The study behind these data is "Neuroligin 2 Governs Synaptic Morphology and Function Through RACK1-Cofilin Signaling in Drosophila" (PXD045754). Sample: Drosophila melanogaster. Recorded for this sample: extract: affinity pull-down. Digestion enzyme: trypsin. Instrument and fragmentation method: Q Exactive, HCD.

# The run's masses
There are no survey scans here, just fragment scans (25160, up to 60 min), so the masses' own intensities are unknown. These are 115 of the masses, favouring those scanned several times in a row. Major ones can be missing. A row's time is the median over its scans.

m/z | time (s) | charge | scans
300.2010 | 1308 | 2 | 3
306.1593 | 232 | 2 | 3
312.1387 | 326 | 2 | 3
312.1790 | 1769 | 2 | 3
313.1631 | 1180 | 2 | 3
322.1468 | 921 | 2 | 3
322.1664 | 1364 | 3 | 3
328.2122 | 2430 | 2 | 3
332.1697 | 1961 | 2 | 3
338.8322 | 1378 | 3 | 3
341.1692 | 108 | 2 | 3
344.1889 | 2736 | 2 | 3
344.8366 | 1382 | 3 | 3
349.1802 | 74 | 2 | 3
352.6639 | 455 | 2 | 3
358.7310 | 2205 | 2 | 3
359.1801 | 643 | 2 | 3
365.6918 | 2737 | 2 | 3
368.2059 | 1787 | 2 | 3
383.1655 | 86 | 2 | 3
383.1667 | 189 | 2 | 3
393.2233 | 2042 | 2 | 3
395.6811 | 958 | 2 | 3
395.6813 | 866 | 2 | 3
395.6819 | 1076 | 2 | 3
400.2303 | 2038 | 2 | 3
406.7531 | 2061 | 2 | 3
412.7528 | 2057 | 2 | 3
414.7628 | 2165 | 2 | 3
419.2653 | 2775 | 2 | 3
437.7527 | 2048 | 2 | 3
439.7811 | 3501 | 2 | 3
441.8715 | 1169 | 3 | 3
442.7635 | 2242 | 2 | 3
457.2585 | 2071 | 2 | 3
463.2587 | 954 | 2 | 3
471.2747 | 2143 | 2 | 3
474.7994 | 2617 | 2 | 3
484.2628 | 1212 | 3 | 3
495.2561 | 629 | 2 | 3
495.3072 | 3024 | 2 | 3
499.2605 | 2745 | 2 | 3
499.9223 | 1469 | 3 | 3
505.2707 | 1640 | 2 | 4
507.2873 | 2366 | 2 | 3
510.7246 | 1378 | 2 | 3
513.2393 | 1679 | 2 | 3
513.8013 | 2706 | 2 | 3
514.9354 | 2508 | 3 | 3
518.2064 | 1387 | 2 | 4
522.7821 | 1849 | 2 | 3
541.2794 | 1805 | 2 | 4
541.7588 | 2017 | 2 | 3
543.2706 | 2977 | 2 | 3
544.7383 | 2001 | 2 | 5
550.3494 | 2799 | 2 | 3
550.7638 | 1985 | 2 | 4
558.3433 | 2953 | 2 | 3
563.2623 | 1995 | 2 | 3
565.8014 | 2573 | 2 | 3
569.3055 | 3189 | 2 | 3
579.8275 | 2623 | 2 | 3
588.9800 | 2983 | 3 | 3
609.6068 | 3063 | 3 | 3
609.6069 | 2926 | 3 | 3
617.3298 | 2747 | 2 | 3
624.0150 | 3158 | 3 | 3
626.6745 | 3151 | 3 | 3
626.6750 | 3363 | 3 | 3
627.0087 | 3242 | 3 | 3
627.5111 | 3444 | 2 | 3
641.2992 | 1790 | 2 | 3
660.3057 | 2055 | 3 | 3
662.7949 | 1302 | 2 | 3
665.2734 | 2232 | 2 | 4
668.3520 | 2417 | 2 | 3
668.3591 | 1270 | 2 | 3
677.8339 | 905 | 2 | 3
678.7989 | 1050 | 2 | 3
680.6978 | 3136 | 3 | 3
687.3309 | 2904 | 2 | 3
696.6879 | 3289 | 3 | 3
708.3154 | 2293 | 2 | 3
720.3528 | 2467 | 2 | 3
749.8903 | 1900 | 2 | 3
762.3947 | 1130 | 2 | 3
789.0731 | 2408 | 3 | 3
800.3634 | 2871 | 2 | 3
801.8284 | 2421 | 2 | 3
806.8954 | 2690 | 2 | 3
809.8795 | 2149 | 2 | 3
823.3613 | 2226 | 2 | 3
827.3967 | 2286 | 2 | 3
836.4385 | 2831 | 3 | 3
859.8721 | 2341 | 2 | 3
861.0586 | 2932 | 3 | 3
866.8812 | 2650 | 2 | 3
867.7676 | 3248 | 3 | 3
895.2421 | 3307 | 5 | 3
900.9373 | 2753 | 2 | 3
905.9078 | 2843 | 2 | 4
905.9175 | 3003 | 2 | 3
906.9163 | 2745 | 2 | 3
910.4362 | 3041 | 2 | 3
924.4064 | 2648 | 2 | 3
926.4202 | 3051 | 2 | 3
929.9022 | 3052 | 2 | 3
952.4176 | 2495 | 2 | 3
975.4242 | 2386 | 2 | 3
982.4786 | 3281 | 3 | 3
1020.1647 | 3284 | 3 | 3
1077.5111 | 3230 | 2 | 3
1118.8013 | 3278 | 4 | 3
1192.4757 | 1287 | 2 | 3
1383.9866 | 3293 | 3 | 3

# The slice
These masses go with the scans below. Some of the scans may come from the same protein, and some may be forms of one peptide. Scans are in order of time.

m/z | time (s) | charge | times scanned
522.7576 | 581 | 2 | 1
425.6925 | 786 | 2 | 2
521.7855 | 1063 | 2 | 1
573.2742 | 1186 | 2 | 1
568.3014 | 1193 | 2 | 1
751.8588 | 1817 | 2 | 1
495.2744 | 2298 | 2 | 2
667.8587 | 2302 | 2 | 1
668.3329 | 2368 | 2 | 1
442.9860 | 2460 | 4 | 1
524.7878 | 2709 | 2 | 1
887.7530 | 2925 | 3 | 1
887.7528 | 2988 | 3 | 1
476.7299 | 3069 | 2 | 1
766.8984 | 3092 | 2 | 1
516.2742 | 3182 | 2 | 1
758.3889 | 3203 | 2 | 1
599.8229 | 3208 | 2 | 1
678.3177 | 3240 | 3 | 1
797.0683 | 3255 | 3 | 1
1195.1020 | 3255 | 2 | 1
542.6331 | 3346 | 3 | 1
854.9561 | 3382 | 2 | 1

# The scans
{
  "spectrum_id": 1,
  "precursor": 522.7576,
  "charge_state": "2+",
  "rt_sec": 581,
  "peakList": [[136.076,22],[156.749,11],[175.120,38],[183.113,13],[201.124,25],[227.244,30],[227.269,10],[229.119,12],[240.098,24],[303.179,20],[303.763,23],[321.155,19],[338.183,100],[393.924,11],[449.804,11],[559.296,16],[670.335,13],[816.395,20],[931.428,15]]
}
What each peak is:
| m/z | ion |
|---|---|
| 175.120 | y1 +R |
| 303.179 | y2 +Q |
| 559.296 | y4 +QQ |
| 816.395 | y6 +EQ |
| 931.428 | y7 +D |
| 229.119 | b2 +LD |
| 670.335 | y5-NH3 |
| 201.124 | a2 |
Best hit: LDEQQQQR [firm, 99%]

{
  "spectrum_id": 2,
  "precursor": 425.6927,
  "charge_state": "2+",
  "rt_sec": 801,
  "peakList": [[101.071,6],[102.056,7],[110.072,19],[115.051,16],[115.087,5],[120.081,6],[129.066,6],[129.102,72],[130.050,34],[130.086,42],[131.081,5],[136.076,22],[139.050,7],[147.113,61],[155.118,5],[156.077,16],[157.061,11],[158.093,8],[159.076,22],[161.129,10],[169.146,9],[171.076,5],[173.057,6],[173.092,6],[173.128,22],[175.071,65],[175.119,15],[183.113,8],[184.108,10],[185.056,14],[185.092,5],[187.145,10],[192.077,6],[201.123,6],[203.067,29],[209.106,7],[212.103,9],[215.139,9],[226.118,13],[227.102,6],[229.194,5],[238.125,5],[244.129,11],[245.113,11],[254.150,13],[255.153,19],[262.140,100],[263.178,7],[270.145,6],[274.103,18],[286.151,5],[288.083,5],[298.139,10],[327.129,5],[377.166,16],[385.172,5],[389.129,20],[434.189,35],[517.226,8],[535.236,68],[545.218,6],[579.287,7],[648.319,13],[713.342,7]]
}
What each peak is:
| m/z | ion |
|---|---|
| 147.113 | y1 +K |
| 262.140 | y2 +D |
| 377.166 | y3 +D |
| 434.189 | y4 +G |
| 535.236 | y5 +T |
| 648.319 | y6 +L |
| 203.067 | b2 +DS |
| 129.102 | y1-H2O |
| 130.086 | y1-NH3 |
| 244.129 | y2-H2O |
| 245.113 | y2-NH3 |
| 517.226 | y5-H2O |
| 185.056 | b2-H2O |
| 298.139 | b3-H2O |
| 175.071 | a2 |
| 131.081 | int. TG-CO |
| 159.076 | int. TG |
| 173.057 | int. GD |
| 173.128 | int. SL-CO |
| 183.113 | int. SL-H2O |
| 187.145 | int. LT-CO |
| 201.123 | int. SL |
| 215.139 | int. LT |
| 274.103 | int. TGD |
| 288.083 | int. GDD |
| 389.129 | int. TGDD |
Best hit: DSLTGDDK [firm, 99%]

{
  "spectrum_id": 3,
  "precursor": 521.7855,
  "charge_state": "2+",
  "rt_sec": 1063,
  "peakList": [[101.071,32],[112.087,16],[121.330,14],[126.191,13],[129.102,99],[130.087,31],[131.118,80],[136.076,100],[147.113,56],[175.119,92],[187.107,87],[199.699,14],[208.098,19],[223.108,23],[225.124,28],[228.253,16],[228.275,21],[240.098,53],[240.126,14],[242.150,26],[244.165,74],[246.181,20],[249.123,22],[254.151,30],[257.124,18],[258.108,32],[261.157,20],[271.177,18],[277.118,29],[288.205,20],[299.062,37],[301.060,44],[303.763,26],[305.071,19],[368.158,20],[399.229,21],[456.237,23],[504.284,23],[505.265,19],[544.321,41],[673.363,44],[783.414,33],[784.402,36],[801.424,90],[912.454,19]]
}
What each peak is:
| m/z | ion |
|---|---|
| 175.119 | y1 +R |
| 288.205 | y2 +L |
| 544.321 | y4 +QQ |
| 673.363 | y5 +E |
| 801.424 | y6 +Q |
| 242.150 | b2 +LQ |
| 271.177 | y2-NH3 |
| 783.414 | y6-H2O |
| 784.402 | y6-NH3 |
| 912.454 | y7-NH3 |
| 456.237 | y7-H2O²⁺ |
| 225.124 | b2-NH3 |
| 101.071 | imm Q |
| 112.087 | imm R-NH3 |
Best hit: LQQEQQLR [firm, 99%]

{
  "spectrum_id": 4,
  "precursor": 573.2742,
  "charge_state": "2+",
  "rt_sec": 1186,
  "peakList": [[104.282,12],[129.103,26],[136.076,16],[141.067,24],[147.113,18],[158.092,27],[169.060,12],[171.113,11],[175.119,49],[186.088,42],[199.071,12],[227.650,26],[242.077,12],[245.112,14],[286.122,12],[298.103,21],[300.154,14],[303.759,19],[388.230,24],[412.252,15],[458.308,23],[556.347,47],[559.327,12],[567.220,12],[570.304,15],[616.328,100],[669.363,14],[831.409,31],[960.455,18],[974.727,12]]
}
What each peak is:
| m/z | ion |
|---|---|
| 175.119 | y1 +R |
| 388.230 | y4 +GVG |
| 616.328 | y6 +PM |
| 831.409 | y8 +SQ |
| 960.455 | y9 +E |
| 186.088 | b2 +AN |
| 300.154 | y6-NH3²⁺ |
| 169.060 | b2-NH3 |
| 298.103 | b3-NH3 |
| 158.092 | a2 |
| 286.122 | int. PMG |
Best hit: ANESQPMGVGR [firm, 99%]

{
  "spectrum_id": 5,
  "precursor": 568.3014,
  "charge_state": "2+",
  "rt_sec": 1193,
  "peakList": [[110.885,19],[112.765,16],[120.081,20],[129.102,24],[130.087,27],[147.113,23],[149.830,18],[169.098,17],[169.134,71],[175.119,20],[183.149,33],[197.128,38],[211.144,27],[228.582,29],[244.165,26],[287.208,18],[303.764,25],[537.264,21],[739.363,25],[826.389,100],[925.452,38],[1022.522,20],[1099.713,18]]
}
What each peak is:
| m/z | ion |
|---|---|
| 175.119 | y1 +R |
| 537.264 | y5 |
| 739.363 | y7 +TT |
| 826.389 | y8 +S |
| 925.452 | y9 +V |
| 1022.522 | y10 +P |
| 211.144 | b2 +LP |
| 183.149 | a2 |
| 169.134 | int. PV-CO |
| 197.128 | int. PV |
Best hit: LPVSTTTSSSR [firm, 99%]

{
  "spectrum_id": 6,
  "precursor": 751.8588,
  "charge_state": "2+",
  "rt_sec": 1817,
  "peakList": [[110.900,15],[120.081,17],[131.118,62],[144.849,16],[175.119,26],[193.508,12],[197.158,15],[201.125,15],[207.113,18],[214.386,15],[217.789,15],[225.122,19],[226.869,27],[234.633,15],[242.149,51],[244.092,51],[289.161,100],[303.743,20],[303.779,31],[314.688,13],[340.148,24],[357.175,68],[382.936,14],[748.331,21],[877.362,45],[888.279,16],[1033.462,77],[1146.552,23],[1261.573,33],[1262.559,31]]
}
What each peak is:
| m/z | ion |
|---|---|
| 175.119 | y1 +R |
| 289.161 | y2 +N |
| 748.331 | y6 |
| 877.362 | y7 +E |
| 1033.462 | y9 +GV |
| 1146.552 | y10 +I |
| 1261.573 | y11 +D |
| 242.149 | b2 +LQ |
| 357.175 | b3 +D |
| 225.122 | b2-NH3 |
| 340.148 | b3-NH3 |
| 244.092 | int. QD |
Best hit: LQDIGVENTEDNR [firm, 99%]

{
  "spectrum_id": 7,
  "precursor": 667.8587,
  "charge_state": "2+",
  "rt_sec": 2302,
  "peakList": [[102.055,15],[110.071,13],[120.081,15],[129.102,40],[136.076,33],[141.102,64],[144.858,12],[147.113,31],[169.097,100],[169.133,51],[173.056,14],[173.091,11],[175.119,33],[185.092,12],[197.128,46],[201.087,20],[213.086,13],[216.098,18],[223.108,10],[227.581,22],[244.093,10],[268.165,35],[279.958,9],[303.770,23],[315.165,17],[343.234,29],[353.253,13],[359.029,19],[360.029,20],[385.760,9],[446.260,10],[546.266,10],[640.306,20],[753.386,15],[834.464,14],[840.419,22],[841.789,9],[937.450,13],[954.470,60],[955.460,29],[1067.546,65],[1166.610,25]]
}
What each peak is:
| m/z | ion |
|---|---|
| 175.119 | y1 +R |
| 640.306 | y5 |
| 753.386 | y6 +I |
| 840.419 | y7 +S |
| 954.470 | y8 +N |
| 1067.546 | y9 +I |
| 1166.610 | y10 +V |
| 169.097 | b2 +AP |
| 268.165 | b3 +V |
| 141.102 | a2 |
| 169.133 | int. PV-CO |
| 197.128 | int. PV |
| 216.098 | int. SQ |
| 315.165 | int. INS |
| 136.076 | imm Y |
Best hit: APVINSISQSYR [firm, 99%]

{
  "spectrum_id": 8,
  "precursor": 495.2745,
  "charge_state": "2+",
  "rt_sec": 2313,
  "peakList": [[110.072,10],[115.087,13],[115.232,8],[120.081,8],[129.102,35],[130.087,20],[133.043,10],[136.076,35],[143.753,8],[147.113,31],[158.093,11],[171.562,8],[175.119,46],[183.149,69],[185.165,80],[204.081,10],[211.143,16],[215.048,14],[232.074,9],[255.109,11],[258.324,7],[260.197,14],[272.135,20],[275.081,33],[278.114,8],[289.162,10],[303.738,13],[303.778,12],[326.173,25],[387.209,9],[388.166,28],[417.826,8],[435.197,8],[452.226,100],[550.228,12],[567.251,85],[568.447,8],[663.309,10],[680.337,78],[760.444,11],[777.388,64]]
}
What each peak is:
| m/z | ion |
|---|---|
| 175.119 | y1 +R |
| 289.162 | y2 +N |
| 452.226 | y3 +Y |
| 567.251 | y4 +D |
| 680.337 | y5 +L |
| 777.388 | y6 +P |
| 158.093 | y1-NH3 |
| 272.135 | y2-NH3 |
| 435.197 | y3-NH3 |
| 550.228 | y4-NH3 |
| 663.309 | y5-NH3 |
| 185.165 | a2 |
| 183.149 | int. IP-CO |
| 211.143 | int. IP |
| 278.114 | int. YN |
| 326.173 | int. PLD |
| 136.076 | imm Y |
Best hit: VIPLDYNR [firm, 99%]

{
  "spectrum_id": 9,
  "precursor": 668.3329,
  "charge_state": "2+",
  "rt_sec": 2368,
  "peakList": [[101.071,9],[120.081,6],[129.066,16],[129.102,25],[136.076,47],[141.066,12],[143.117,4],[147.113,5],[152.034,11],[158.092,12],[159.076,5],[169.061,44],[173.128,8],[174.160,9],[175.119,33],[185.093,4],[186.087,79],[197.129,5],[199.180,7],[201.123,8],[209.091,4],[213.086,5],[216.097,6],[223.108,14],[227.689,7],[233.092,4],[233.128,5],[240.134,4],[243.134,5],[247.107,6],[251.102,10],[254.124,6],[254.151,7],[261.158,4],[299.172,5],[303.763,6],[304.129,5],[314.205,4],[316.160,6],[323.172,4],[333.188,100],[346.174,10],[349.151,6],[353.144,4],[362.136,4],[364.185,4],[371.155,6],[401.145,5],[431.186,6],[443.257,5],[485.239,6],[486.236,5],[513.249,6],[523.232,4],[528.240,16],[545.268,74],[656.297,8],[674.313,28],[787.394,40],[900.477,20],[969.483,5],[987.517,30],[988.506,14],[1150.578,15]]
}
What each peak is:
| m/z | ion |
|---|---|
| 175.119 | y1 +R |
| 333.188 | y3 +GT |
| 545.268 | y5 +PD |
| 674.313 | y6 +E |
| 787.394 | y7 +I |
| 900.477 | y8 +L |
| 987.517 | y9 +S |
| 1150.578 | y10 +Y |
| 186.087 | b2 +GQ |
| 349.151 | b3 +Y |
| 316.160 | y3-NH3 |
| 431.186 | y4-NH3 |
| 528.240 | y5-NH3 |
| 656.297 | y6-H2O |
| 169.061 | b2-NH3 |
| 158.092 | a2 |
| 141.066 | int. GT-H2O |
| 159.076 | int. GT |
| 173.128 | int. SL-CO |
| 185.093 | int. PD-CO |
| 201.123 | int. SL |
| 213.086 | int. PD |
| 223.108 | int. YS-CO |
| 233.092 | int. YS-H2O |
| 243.134 | int. IE |
| 251.102 | int. YS |
| 346.174 | int. YSL-H2O |
| 364.185 | int. YSL |
| 371.155 | int. PDGT |
| 101.071 | imm Q |
| 136.076 | imm Y |
Best hit: GQYSLIEPDGTR [firm, 99%]

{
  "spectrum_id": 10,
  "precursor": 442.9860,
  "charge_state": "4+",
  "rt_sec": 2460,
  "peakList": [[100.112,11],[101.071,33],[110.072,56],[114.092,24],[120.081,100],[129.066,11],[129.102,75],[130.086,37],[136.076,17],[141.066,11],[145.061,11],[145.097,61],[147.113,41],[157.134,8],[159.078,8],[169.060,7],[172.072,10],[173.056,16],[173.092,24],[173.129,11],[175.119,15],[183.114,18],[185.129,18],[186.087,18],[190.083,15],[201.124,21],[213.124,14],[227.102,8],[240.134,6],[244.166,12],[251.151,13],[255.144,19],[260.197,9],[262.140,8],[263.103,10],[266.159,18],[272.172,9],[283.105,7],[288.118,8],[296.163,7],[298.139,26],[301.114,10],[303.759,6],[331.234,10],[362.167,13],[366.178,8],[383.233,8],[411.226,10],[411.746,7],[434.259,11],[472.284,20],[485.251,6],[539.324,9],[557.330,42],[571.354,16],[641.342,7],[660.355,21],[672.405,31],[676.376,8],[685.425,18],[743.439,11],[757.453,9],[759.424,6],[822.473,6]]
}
What each peak is:
| m/z | ion |
|---|---|
| 147.113 | y1 +K |
| 260.197 | y2 +I |
| 331.234 | y3 +A |
| 557.330 | y5 +PE |
| 685.425 | y6 +K |
| 411.746 | y7²⁺ +H |
| 173.092 | b2 +TA |
| 288.118 | b3 +D |
| 129.102 | y1-H2O |
| 130.086 | y1-NH3 |
| 539.324 | y5-H2O |
| 145.097 | a2 |
| 298.139 | int. PEA |
| 301.114 | int. DGQ |
| 366.178 | int. DLH |
| 411.226 | int. PEAI |
| 101.071 | imm Q |
| 110.072 | imm H |
| 120.081 | imm F |
Best hit: TADGQVFDLHKPEAIK [firm, 99%]

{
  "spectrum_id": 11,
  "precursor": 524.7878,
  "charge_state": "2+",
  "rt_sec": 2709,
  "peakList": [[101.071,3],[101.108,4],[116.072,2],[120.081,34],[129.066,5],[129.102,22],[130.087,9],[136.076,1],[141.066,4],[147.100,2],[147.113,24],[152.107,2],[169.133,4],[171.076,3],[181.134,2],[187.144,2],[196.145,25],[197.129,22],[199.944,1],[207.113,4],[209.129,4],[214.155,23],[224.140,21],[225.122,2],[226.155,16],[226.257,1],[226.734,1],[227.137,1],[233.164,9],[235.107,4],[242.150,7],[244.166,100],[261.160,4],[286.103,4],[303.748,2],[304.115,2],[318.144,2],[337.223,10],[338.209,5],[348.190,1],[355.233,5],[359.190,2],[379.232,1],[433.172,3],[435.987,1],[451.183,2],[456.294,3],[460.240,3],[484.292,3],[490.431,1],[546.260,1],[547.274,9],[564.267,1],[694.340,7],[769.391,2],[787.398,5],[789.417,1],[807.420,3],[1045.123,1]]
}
What each peak is:
| m/z | ion |
|---|---|
| 147.113 | y1 +K |
| 244.166 | y2 +P |
| 359.190 | y3 +D |
| 460.240 | y4 +T |
| 547.274 | y5 +S |
| 694.340 | y6 +F |
| 807.420 | y7 +L |
| 242.150 | b2 +QL |
| 355.233 | b3 +L |
| 129.102 | y1-H2O |
| 130.087 | y1-NH3 |
| 226.155 | y2-H2O |
| 227.137 | y2-NH3 |
| 789.417 | y7-H2O |
| 224.140 | b2-H2O |
| 225.122 | b2-NH3 |
| 337.223 | b3-H2O |
| 338.209 | b3-NH3 |
| 484.292 | b4-H2O |
| 787.398 | b7-H2O |
| 101.071 | a1 |
| 214.155 | a2 |
| 207.113 | int. FS-CO |
| 233.164 | int. LF-CO |
| 235.107 | int. FS |
| 261.160 | int. LF |
| 286.103 | int. STD-H2O |
| 304.115 | int. STD |
| 348.190 | int. LFS |
| 451.183 | int. FSTD |
| 101.108 | imm K |
| 120.081 | imm F |
Best hit: QLLFSTDPK [firm, 99%]

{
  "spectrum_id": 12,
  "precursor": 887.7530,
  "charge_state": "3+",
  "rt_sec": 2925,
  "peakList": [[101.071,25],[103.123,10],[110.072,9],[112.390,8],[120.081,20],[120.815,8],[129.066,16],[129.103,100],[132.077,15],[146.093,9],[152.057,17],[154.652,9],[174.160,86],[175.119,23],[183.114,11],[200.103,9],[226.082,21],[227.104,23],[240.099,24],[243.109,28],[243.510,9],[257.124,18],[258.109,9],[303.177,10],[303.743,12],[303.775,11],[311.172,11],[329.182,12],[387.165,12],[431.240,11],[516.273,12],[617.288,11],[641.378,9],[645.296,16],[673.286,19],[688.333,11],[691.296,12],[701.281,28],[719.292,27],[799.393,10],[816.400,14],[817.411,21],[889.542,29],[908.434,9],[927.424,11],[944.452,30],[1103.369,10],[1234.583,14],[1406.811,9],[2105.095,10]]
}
What each peak is:
| m/z | ion |
|---|---|
| 175.119 | y1 +R |
| 303.177 | y2 +Q |
| 431.240 | y3 +Q |
| 688.333 | y5 +QE |
| 816.400 | y6 +Q |
| 944.452 | y7 +Q |
| 243.109 | b2 +NQ |
| 927.424 | y7-NH3 |
| 226.082 | b2-NH3 |
| 101.071 | imm Q |
| 120.081 | imm F |
Best hit: NQAQQLM[Oxidation]EQFQQQVQQQEQQR [good, 90%]

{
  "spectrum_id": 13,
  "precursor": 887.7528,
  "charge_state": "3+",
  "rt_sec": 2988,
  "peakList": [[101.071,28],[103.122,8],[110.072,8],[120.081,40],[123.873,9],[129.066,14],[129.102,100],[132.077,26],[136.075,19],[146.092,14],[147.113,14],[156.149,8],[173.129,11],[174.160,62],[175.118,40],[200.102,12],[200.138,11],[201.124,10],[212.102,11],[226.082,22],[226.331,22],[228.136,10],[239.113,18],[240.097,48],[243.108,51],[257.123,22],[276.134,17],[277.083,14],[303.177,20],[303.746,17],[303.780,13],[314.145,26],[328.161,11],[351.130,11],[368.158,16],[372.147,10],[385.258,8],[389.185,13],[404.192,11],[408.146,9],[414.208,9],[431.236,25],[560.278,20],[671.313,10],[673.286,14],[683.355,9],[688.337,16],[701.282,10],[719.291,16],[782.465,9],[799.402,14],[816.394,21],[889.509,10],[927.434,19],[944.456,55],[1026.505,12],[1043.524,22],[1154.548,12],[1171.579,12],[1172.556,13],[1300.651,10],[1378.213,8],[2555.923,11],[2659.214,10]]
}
Same precursor as scan 12. Recurring here: scan 12's b2, y1, y2, y3, y5, y6 and y7.
What each peak is:
| m/z | ion |
|---|---|
| 175.118 | y1 +R |
| 303.177 | y2 +Q |
| 431.236 | y3 +Q |
| 560.278 | y4 +E |
| 688.337 | y5 +Q |
| 816.394 | y6 +Q |
| 944.456 | y7 +Q |
| 1043.524 | y8 +V |
| 1171.579 | y9 +Q |
| 243.108 | b2 +NQ |
| 314.145 | b3 +A |
| 414.208 | y3-NH3 |
| 671.313 | y5-NH3 |
| 927.434 | y7-NH3 |
| 1154.548 | y9-NH3 |
| 226.082 | b2-NH3 |
| 328.161 | int. QAQ |
| 389.185 | int. QLM[Oxidation] |
| 404.192 | int. QFQ |
| 101.071 | imm Q |
| 120.081 | imm F |
Best hit: NQAQQLM[Oxidation]EQFQQQVQQQEQQR [firm, 99%]

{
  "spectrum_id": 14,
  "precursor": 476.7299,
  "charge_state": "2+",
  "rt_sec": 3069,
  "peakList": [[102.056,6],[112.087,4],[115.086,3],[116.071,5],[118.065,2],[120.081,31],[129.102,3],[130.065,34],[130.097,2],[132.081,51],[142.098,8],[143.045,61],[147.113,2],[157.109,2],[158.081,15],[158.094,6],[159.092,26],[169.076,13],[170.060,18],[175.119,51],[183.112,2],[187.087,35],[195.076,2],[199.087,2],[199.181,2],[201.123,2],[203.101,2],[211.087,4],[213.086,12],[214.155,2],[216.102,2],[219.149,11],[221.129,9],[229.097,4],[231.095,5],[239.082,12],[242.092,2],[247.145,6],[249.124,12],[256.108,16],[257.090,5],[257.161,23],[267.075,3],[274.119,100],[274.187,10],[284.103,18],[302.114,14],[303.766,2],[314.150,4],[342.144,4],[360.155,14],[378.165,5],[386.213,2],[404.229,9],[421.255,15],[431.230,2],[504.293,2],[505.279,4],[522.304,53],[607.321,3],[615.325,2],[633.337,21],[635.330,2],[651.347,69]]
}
What each peak is:
| m/z | ion |
|---|---|
| 175.119 | y1 +R |
| 274.187 | y2 +V |
| 421.255 | y3 +F |
| 522.304 | y4 +T |
| 651.347 | y5 +E |
| 302.114 | b2 +DW |
| 157.109 | y1-H2O |
| 158.094 | y1-NH3 |
| 257.161 | y2-NH3 |
| 404.229 | y3-NH3 |
| 504.293 | y4-H2O |
| 505.279 | y4-NH3 |
| 633.337 | y5-H2O |
| 284.103 | b2-H2O |
| 274.119 | a2 |
| 219.149 | int. FV-CO |
| 221.129 | int. TF-CO |
| 247.145 | int. FV |
| 249.124 | int. TF |
| 360.155 | int. ETF-H2O |
| 378.165 | int. ETF |
| 102.056 | imm E |
| 112.087 | imm R-NH3 |
| 120.081 | imm F |
| 159.092 | imm W |
Best hit: DWETFVR [firm, 99%]

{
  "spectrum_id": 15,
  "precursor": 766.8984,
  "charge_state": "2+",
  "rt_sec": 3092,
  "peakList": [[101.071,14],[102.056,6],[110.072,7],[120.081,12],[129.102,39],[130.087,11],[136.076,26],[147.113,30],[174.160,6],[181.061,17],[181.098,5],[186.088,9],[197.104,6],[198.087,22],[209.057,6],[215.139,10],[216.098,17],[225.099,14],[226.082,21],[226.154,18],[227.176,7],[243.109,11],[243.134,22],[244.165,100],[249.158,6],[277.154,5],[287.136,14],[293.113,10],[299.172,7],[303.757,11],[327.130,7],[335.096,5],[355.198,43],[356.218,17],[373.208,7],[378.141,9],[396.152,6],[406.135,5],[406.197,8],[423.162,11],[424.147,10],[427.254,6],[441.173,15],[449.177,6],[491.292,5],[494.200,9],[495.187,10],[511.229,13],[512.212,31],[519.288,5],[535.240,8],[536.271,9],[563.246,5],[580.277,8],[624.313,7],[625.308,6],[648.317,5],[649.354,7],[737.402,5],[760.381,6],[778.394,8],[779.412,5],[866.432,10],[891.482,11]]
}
What each peak is:
| m/z | ion |
|---|---|
| 147.113 | y1 +K |
| 244.165 | y2 +P |
| 373.208 | y3 +E |
| 536.271 | y4 +Y |
| 649.354 | y5 +L |
| 778.394 | y6 +E |
| 891.482 | y7 +L |
| 243.109 | b2 +QN |
| 129.102 | y1-H2O |
| 130.087 | y1-NH3 |
| 226.154 | y2-H2O |
| 355.198 | y3-H2O |
| 760.381 | y6-H2O |
| 225.099 | b2-H2O |
| 226.082 | b2-NH3 |
| 327.130 | b3-NH3 |
| 441.173 | b4-NH3 |
| 511.229 | b5-H2O |
| 512.212 | b5-NH3 |
| 624.313 | b6-H2O |
| 866.432 | b8-H2O |
| 101.071 | a1 |
| 186.088 | int. NA |
| 198.087 | int. NT-H2O |
| 215.139 | int. LE-CO |
| 216.098 | int. NT |
| 227.176 | int. IL |
| 243.134 | int. LE |
| 249.158 | int. LY-CO |
| 277.154 | int. LY |
| 287.136 | int. TNA |
| 293.113 | int. YE |
| 299.172 | int. NAI |
| 356.218 | int. ILE |
| 406.197 | int. ELY |
| 427.254 | int. AILE |
| 535.240 | int. ELYE |
| 102.056 | imm E |
| 136.076 | imm Y |
Best hit: QNTNAILELYEPK [firm, 99%]

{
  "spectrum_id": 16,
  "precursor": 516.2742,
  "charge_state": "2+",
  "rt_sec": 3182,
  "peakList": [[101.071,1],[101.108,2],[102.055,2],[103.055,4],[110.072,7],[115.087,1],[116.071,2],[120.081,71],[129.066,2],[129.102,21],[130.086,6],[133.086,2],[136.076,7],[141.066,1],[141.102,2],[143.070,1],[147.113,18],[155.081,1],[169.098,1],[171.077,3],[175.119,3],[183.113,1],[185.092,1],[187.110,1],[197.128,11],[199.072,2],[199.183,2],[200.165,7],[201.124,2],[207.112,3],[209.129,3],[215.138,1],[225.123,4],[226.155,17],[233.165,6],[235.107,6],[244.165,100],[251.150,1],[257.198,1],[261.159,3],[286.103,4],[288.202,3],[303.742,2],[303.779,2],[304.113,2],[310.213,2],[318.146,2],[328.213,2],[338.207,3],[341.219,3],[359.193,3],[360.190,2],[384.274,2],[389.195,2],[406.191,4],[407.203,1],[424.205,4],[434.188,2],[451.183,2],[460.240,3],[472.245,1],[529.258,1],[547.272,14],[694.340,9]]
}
Compared with scan 11, this peptide measures about 17.03 Da lighter. The peaks in common include that scan's y1, y2, y3, y4, y5 and y6. Moved by the same mass: scan 11's b2 to 225.123, b3 to 338.207.
What each peak is:
| m/z | ion |
|---|---|
| 147.113 | y1 +K |
| 244.165 | y2 +P |
| 359.193 | y3 +D |
| 460.240 | y4 +T |
| 547.272 | y5 +S |
| 694.340 | y6 +F |
| 225.123 | b2 +[Gln->pyro-Glu]-QL |
| 338.207 | b3 +L |
| 129.102 | y1-H2O |
| 130.086 | y1-NH3 |
| 226.155 | y2-H2O |
| 529.258 | y5-H2O |
| 207.112 | b2-H2O |
| 197.128 | a2 |
| 310.213 | a3 |
| 233.165 | int. LF-CO |
| 235.107 | int. FS |
| 261.159 | int. LF |
| 286.103 | int. STD-H2O |
| 304.113 | int. STD |
| 451.183 | int. FSTD |
| 101.071 | imm Q |
| 101.108 | imm K |
| 120.081 | imm F |
Best hit: [Gln->pyro-Glu]-QLLFSTDPK [firm, 99%]

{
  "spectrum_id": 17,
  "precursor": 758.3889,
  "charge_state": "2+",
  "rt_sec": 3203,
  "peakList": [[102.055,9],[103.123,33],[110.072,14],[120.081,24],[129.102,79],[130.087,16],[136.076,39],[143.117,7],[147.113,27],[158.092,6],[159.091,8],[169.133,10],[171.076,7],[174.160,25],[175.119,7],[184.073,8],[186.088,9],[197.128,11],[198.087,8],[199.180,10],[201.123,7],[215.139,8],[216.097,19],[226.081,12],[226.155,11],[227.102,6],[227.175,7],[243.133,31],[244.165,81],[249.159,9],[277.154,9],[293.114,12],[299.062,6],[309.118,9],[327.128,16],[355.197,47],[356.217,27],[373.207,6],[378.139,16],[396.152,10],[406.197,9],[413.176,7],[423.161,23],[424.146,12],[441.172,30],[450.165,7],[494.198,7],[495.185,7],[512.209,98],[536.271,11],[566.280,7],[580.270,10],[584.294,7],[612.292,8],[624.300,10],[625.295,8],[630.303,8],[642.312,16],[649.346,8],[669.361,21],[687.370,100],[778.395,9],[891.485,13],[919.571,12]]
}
Compared with scan 15, this peptide measures about 17.02 Da lighter. The peaks in common include scan 15's y1, y2, y3, y4, y6 and y7.
What each peak is:
| m/z | ion |
|---|---|
| 147.113 | y1 +K |
| 244.165 | y2 +P |
| 373.207 | y3 +E |
| 536.271 | y4 +Y |
| 778.395 | y6 +EL |
| 891.485 | y7 +L |
| 226.081 | b2 +[Gln->pyro-Glu]-QN |
| 327.128 | b3 +T |
| 441.172 | b4 +N |
| 512.209 | b5 +A |
| 625.295 | b6 +I |
| 129.102 | y1-H2O |
| 130.087 | y1-NH3 |
| 226.155 | y2-H2O |
| 355.197 | y3-H2O |
| 309.118 | b3-H2O |
| 423.161 | b4-H2O |
| 424.146 | b4-NH3 |
| 494.198 | b5-H2O |
| 495.185 | b5-NH3 |
| 198.087 | a2 |
| 413.176 | a4 |
| 158.092 | int. NA-CO |
| 186.088 | int. NA |
| 199.180 | int. IL-CO |
| 215.139 | int. LE-CO |
| 216.097 | int. NT |
| 227.102 | int. EP |
| 227.175 | int. IL |
| 243.133 | int. LE |
| 249.159 | int. LY-CO |
| 277.154 | int. LY |
| 293.114 | int. YE |
| 356.217 | int. ILE |
| 406.197 | int. ELY |
| 102.055 | imm E |
| 136.076 | imm Y |
Best hit: [Gln->pyro-Glu]-QNTNAILELYEPK [firm, 99%]

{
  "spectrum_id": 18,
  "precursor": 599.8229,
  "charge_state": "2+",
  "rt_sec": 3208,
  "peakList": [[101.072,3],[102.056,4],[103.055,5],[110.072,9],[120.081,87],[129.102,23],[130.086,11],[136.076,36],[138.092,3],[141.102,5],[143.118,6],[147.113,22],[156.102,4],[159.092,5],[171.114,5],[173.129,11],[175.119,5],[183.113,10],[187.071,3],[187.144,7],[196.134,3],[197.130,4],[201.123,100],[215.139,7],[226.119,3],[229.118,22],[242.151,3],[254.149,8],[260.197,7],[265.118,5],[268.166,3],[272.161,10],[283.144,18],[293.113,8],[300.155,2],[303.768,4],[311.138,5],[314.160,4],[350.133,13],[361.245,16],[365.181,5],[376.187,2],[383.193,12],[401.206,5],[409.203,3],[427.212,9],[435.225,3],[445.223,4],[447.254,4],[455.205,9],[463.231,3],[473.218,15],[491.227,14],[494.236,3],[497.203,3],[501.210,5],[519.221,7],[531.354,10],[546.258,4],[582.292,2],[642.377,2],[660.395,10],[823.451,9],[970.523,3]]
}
What each peak is:
| m/z | ion |
|---|---|
| 147.113 | y1 +K |
| 260.197 | y2 +I |
| 361.245 | y3 +T |
| 531.354 | y5 +GI |
| 660.395 | y6 +E |
| 823.451 | y7 +Y |
| 970.523 | y8 +F |
| 229.118 | b2 +DL |
| 376.187 | b3 +F |
| 129.102 | y1-H2O |
| 130.086 | y1-NH3 |
| 642.377 | y6-H2O |
| 201.123 | a2 |
| 143.118 | int. GI-CO |
| 171.114 | int. GI |
| 187.071 | int. EG |
| 187.144 | int. IT-CO |
| 197.130 | int. IT-H2O |
| 215.139 | int. IT |
| 254.149 | int. GIT-H2O |
| 265.118 | int. YE-CO |
| 272.161 | int. GIT |
| 283.144 | int. FY-CO |
| 293.113 | int. YE |
| 300.155 | int. EGI |
| 311.138 | int. FY |
| 350.133 | int. YEG |
| 401.206 | int. EGIT |
| 497.203 | int. FYEG |
| 102.056 | imm E |
| 120.081 | imm F |
| 136.076 | imm Y |
Best hit: DLFYEGITIK [firm, 99%]

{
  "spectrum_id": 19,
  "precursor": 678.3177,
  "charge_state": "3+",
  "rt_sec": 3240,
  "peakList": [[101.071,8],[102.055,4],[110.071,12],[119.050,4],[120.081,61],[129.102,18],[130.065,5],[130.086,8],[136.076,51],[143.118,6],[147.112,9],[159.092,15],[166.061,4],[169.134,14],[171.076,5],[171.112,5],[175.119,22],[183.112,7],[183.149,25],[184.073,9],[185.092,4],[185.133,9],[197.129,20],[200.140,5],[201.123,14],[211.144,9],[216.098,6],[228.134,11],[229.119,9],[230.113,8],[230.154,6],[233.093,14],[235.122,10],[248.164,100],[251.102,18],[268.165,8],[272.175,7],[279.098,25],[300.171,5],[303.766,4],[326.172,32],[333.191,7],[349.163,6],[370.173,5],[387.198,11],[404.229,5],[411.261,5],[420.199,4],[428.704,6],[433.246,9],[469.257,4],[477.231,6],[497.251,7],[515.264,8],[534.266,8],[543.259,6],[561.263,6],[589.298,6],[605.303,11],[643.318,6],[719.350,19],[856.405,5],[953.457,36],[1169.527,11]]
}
What each peak is:
| m/z | ion |
|---|---|
| 175.119 | y1 +R |
| 387.198 | y3 +PD |
| 534.266 | y4 +F |
| 605.303 | y5 +A |
| 719.350 | y6 +N |
| 856.405 | y7 +H |
| 428.704 | y7²⁺ |
| 953.457 | y8 +P |
| 477.231 | y8²⁺ |
| 1169.527 | y10 +SE |
| 279.098 | b2 +YD |
| 370.173 | y3-NH3 |
| 420.199 | y7-NH3²⁺ |
| 251.102 | a2 |
| 326.172 | int. PLD |
| 349.163 | int. PHN |
| 102.055 | imm E |
| 110.071 | imm H |
| 120.081 | imm F |
| 136.076 | imm Y |
Best hit: YDFPLDISEPHNAFPDR [firm, 99%]

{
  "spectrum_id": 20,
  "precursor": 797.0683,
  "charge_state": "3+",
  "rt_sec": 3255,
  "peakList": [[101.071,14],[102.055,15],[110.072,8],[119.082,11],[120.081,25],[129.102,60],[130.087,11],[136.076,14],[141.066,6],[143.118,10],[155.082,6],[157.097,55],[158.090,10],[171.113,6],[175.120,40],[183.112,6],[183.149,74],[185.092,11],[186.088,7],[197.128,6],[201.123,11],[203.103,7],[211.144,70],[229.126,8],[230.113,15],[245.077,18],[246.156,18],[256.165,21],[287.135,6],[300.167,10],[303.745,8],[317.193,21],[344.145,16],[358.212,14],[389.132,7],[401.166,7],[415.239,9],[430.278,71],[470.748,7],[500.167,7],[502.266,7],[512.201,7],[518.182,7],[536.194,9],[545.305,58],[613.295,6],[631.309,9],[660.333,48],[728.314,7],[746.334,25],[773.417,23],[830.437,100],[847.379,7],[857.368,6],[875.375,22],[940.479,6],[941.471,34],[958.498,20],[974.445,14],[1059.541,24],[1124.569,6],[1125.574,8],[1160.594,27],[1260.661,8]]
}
What each peak is:
| m/z | ion |
|---|---|
| 175.120 | y1 +R |
| 246.156 | y2 +A |
| 317.193 | y3 +A |
| 430.278 | y4 +L |
| 545.305 | y5 +D |
| 660.333 | y6 +D |
| 773.417 | y7 +L |
| 830.437 | y8 +G |
| 958.498 | y9 +Q |
| 1059.541 | y10 +T |
| 1160.594 | y11 +T |
| 157.097 | b2 +GV |
| 256.165 | b3 +V |
| 158.090 | y1-NH3 |
| 229.126 | y2-NH3 |
| 300.167 | y3-NH3 |
| 940.479 | y9-H2O |
| 941.471 | y9-NH3 |
| 470.748 | y9-H2O²⁺ |
| 129.102 | a2 |
| 143.118 | int. GL-CO |
| 171.113 | int. GL |
| 183.112 | int. VT-H2O |
| 183.149 | int. PL-CO |
| 185.092 | int. TT-H2O |
| 186.088 | int. QG |
| 197.128 | int. VP |
| 201.123 | int. VT |
| 203.103 | int. TT |
| 211.144 | int. PL |
| 230.113 | int. TQ |
| 245.077 | int. ED |
| 287.135 | int. TQG |
| 344.145 | int. DEV |
| 358.212 | int. PLF |
| 389.132 | int. GSED |
| 401.166 | int. GLDD |
| 502.266 | int. PLFGS |
| 631.309 | int. PLFGSE |
| 101.071 | imm Q |
| 102.055 | imm E |
| 120.081 | imm F |
Best hit: GVVPLFGSEDEVTTQGLDDLAAR [firm, 99%]

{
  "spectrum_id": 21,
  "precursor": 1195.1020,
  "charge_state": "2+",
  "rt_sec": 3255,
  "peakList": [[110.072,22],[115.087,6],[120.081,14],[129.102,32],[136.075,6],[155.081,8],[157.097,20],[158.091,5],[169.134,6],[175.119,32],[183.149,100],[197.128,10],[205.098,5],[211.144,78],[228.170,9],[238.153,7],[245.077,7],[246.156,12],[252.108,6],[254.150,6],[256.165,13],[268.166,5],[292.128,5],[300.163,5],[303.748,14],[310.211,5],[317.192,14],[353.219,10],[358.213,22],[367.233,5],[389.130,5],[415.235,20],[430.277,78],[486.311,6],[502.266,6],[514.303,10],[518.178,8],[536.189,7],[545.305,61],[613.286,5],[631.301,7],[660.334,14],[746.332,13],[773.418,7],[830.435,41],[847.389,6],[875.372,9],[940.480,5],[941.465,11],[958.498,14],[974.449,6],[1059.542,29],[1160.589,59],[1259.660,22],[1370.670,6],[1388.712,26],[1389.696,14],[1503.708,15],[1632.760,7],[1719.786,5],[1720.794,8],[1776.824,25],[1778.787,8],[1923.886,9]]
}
The same neutral mass as scan 20, in a different charge state and at about the same time. Recurring here: scan 20's y4, y5, y6, y7, y8, y9, y10 and y11.
What each peak is:
| m/z | ion |
|---|---|
| 175.119 | y1 +R |
| 246.156 | y2 +A |
| 317.192 | y3 +A |
| 430.277 | y4 +L |
| 545.305 | y5 +D |
| 660.334 | y6 +D |
| 773.418 | y7 +L |
| 830.435 | y8 +G |
| 958.498 | y9 +Q |
| 1059.542 | y10 +T |
| 1160.589 | y11 +T |
| 1259.660 | y12 +V |
| 1388.712 | y13 +E |
| 1503.708 | y14 +D |
| 1632.760 | y15 +E |
| 1719.786 | y16 +S |
| 1776.824 | y17 +G |
| 1923.886 | y18 +F |
| 157.097 | b2 +GV |
| 256.165 | b3 +V |
| 353.219 | b4 +P |
| 158.091 | y1-NH3 |
| 300.163 | y3-NH3 |
| 940.480 | y9-H2O |
| 941.465 | y9-NH3 |
| 238.153 | b3-H2O |
| 129.102 | a2 |
| 228.170 | a3 |
| 169.134 | int. VP-CO |
| 183.149 | int. PL-CO |
| 197.128 | int. VP |
| 205.098 | int. FG |
| 211.144 | int. PL |
| 245.077 | int. ED |
| 292.128 | int. FGS |
| 310.211 | int. VPL |
| 358.213 | int. PLF |
| 389.130 | int. GSED |
| 415.235 | int. PLFG |
| 502.266 | int. PLFGS |
| 120.081 | imm F |
| 1720.794 | y16+i |
Best hit: GVVPLFGSEDEVTTQGLDDLAAR [firm, 99%]

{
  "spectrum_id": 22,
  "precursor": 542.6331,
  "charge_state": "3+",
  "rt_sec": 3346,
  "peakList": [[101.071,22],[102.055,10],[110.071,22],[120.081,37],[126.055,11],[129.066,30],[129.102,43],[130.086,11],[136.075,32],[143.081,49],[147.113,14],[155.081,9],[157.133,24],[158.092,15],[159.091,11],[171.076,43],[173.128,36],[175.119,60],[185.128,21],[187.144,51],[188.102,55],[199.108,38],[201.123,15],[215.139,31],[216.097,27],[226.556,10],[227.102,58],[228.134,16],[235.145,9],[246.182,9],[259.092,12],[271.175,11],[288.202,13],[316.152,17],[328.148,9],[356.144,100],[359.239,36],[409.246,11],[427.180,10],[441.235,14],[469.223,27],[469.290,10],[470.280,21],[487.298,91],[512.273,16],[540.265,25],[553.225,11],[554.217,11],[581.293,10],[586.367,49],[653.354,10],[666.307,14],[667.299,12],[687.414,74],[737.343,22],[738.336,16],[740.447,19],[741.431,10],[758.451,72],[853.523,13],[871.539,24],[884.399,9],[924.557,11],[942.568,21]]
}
What each peak is:
| m/z | ion |
|---|---|
| 175.119 | y1 +R |
| 288.202 | y2 +L |
| 359.239 | y3 +A |
| 487.298 | y4 +Q |
| 586.367 | y5 +V |
| 687.414 | y6 +T |
| 758.451 | y7 +A |
| 871.539 | y8 +L |
| 942.568 | y9 +A |
| 216.097 | b2 +NT |
| 158.092 | y1-NH3 |
| 271.175 | y2-NH3 |
| 469.290 | y4-H2O |
| 740.447 | y7-H2O |
| 741.431 | y7-NH3 |
| 853.523 | y8-H2O |
| 924.557 | y9-H2O |
| 553.225 | b5-H2O |
| 666.307 | b6-H2O |
| 667.299 | b6-NH3 |
| 737.343 | b7-H2O |
| 738.336 | b7-NH3 |
| 188.102 | a2 |
| 157.133 | int. IA-CO |
| 173.128 | int. TV-CO |
| 185.128 | int. IA |
| 199.108 | int. TP |
| 201.123 | int. TV |
| 227.102 | int. PE |
| 228.134 | int. VQ |
| 259.092 | int. EE |
| 328.148 | int. TPE |
| 356.144 | int. PEE |
| 540.265 | int. PEEIA |
| 653.354 | int. PEEIAL |
| 101.071 | imm Q |
| 102.055 | imm E |
Best hit: NTPEEIALATVQALR [firm, 99%]

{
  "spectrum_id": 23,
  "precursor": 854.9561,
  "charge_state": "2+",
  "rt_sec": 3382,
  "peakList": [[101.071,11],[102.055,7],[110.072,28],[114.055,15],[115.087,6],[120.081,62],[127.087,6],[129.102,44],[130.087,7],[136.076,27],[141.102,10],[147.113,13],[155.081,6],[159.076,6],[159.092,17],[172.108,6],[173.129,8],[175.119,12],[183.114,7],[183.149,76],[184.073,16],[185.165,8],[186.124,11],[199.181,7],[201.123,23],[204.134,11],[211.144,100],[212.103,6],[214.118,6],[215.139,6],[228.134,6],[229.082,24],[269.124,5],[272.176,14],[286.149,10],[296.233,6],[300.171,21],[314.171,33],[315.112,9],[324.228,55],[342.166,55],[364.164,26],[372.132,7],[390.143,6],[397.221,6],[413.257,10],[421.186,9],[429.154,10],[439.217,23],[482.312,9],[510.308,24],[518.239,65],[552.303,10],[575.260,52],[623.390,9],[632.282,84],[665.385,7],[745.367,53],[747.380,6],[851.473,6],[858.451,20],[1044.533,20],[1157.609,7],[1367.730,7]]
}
What each peak is:
| m/z | ion |
|---|---|
| 147.113 | y1 +K |
| 204.134 | y2 +G |
| 364.164 | y3 +C[Carbamidomethyl] |
| 421.186 | y4 +G |
| 518.239 | y5 +P |
| 575.260 | y6 +G |
| 632.282 | y7 +G |
| 745.367 | y8 +L |
| 858.451 | y9 +I |
| 1044.533 | y10 +W |
| 1157.609 | y11 +I |
| 114.055 | b1 +[Acetyl]-A |
| 229.082 | b2 +D |
| 342.166 | b3 +I |
| 439.217 | b4 +P |
| 552.303 | b5 +I |
| 665.385 | b6 +I |
| 851.473 | b7 +W |
| 129.102 | y1-H2O |
| 130.087 | y1-NH3 |
| 186.124 | y2-H2O |
| 314.171 | a3 |
| 127.087 | int. GP-CO |
| 155.081 | int. GP |
| 183.149 | int. IP-CO |
| 211.144 | int. IP |
| 212.103 | int. GGP |
| 228.134 | int. LGG |
| 269.124 | int. GGPG |
| 272.176 | int. IW-CO |
| 300.171 | int. IW |
| 315.112 | int. PGC[Carbamidomethyl] |
| 324.228 | int. IPI |
| 372.132 | int. GPGC[Carbamidomethyl] |
| 413.257 | int. IIW |
| 510.308 | int. PIIW |
| 623.390 | int. PIIWI |
| 159.092 | imm W |
Best hit: [Acetyl]-ADIPIIWILGGPGC[Carbamidomethyl]GK [firm, 99%]

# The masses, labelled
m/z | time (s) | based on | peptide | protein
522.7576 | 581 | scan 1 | LDEQQQQR | Crys
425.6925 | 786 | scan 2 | DSLTGDDK | Crys
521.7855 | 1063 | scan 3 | LQQEQQLR | Crys
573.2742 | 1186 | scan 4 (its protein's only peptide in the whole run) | ANESQPMGVGR | sni (rests on one peptide)
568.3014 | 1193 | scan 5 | LPVSTTTSSSR | Crys
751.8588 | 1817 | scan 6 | LQDIGVENTEDNR | Ald1
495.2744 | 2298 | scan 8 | VIPLDYNR | Lsp1gamma
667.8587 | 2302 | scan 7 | APVINSISQSYR | Glt
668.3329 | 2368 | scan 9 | GQYSLIEPDGTR | Crys
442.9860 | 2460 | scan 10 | TADGQVFDLHKPEAIK | Lsp1gamma
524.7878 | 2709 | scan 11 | QLLFSTDPK | Ald1
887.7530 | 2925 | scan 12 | NQAQQLM[Oxidation]EQFQQQVQQQEQQR | Crys
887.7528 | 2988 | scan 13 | NQAQQLM[Oxidation]EQFQQQVQQQEQQR | Crys
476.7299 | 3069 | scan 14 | DWETFVR | Lsp1gamma
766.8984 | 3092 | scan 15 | QNTNAILELYEPK | Ak1
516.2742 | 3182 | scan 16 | [Gln->pyro-Glu]-QLLFSTDPK | Ald1
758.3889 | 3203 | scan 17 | [Gln->pyro-Glu]-QNTNAILELYEPK | Ak1
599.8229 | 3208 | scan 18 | DLFYEGITIK | Lsp1gamma
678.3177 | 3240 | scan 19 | YDFPLDISEPHNAFPDR | Lsp1gamma
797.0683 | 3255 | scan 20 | GVVPLFGSEDEVTTQGLDDLAAR | Ald1
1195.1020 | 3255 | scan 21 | GVVPLFGSEDEVTTQGLDDLAAR | Ald1
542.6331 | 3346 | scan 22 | NTPEEIALATVQALR | Ald1
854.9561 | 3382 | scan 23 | [Acetyl]-ADIPIIWILGGPGC[Carbamidomethyl]GK | Ak1

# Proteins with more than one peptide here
- Scans 1, 2, 3, 5, 9, 12 and 13: 6 peptides of Crystallin, isoform A (Crys, Q9VKE2). These scans cover residues 85-92, 105-116, 138-145, 200-228 and 347-357 of its 477 residues.
- Scans 6, 11, 16, 20, 21 and 22: 4 peptides of Fructose-bisphosphate aldolase (Ald1, P07764). These scans cover residues 44-56, 61-69, 112-134 and 243-257 of its 361 residues.
- Scans 8, 10, 14, 18 and 19: 5 peptides of Larval serum protein 1 gamma chain (Lsp1gamma, P11997). These scans cover residues 117-123, 408-423, 504-513, 594-601 and 653-669 of its 772 residues.
- Scans 15, 17 and 23: 2 peptides of Adenylate kinase 1 (Ak1, Q8IQG9). These scans cover residues 30-45 and 181-193 of its 229 residues.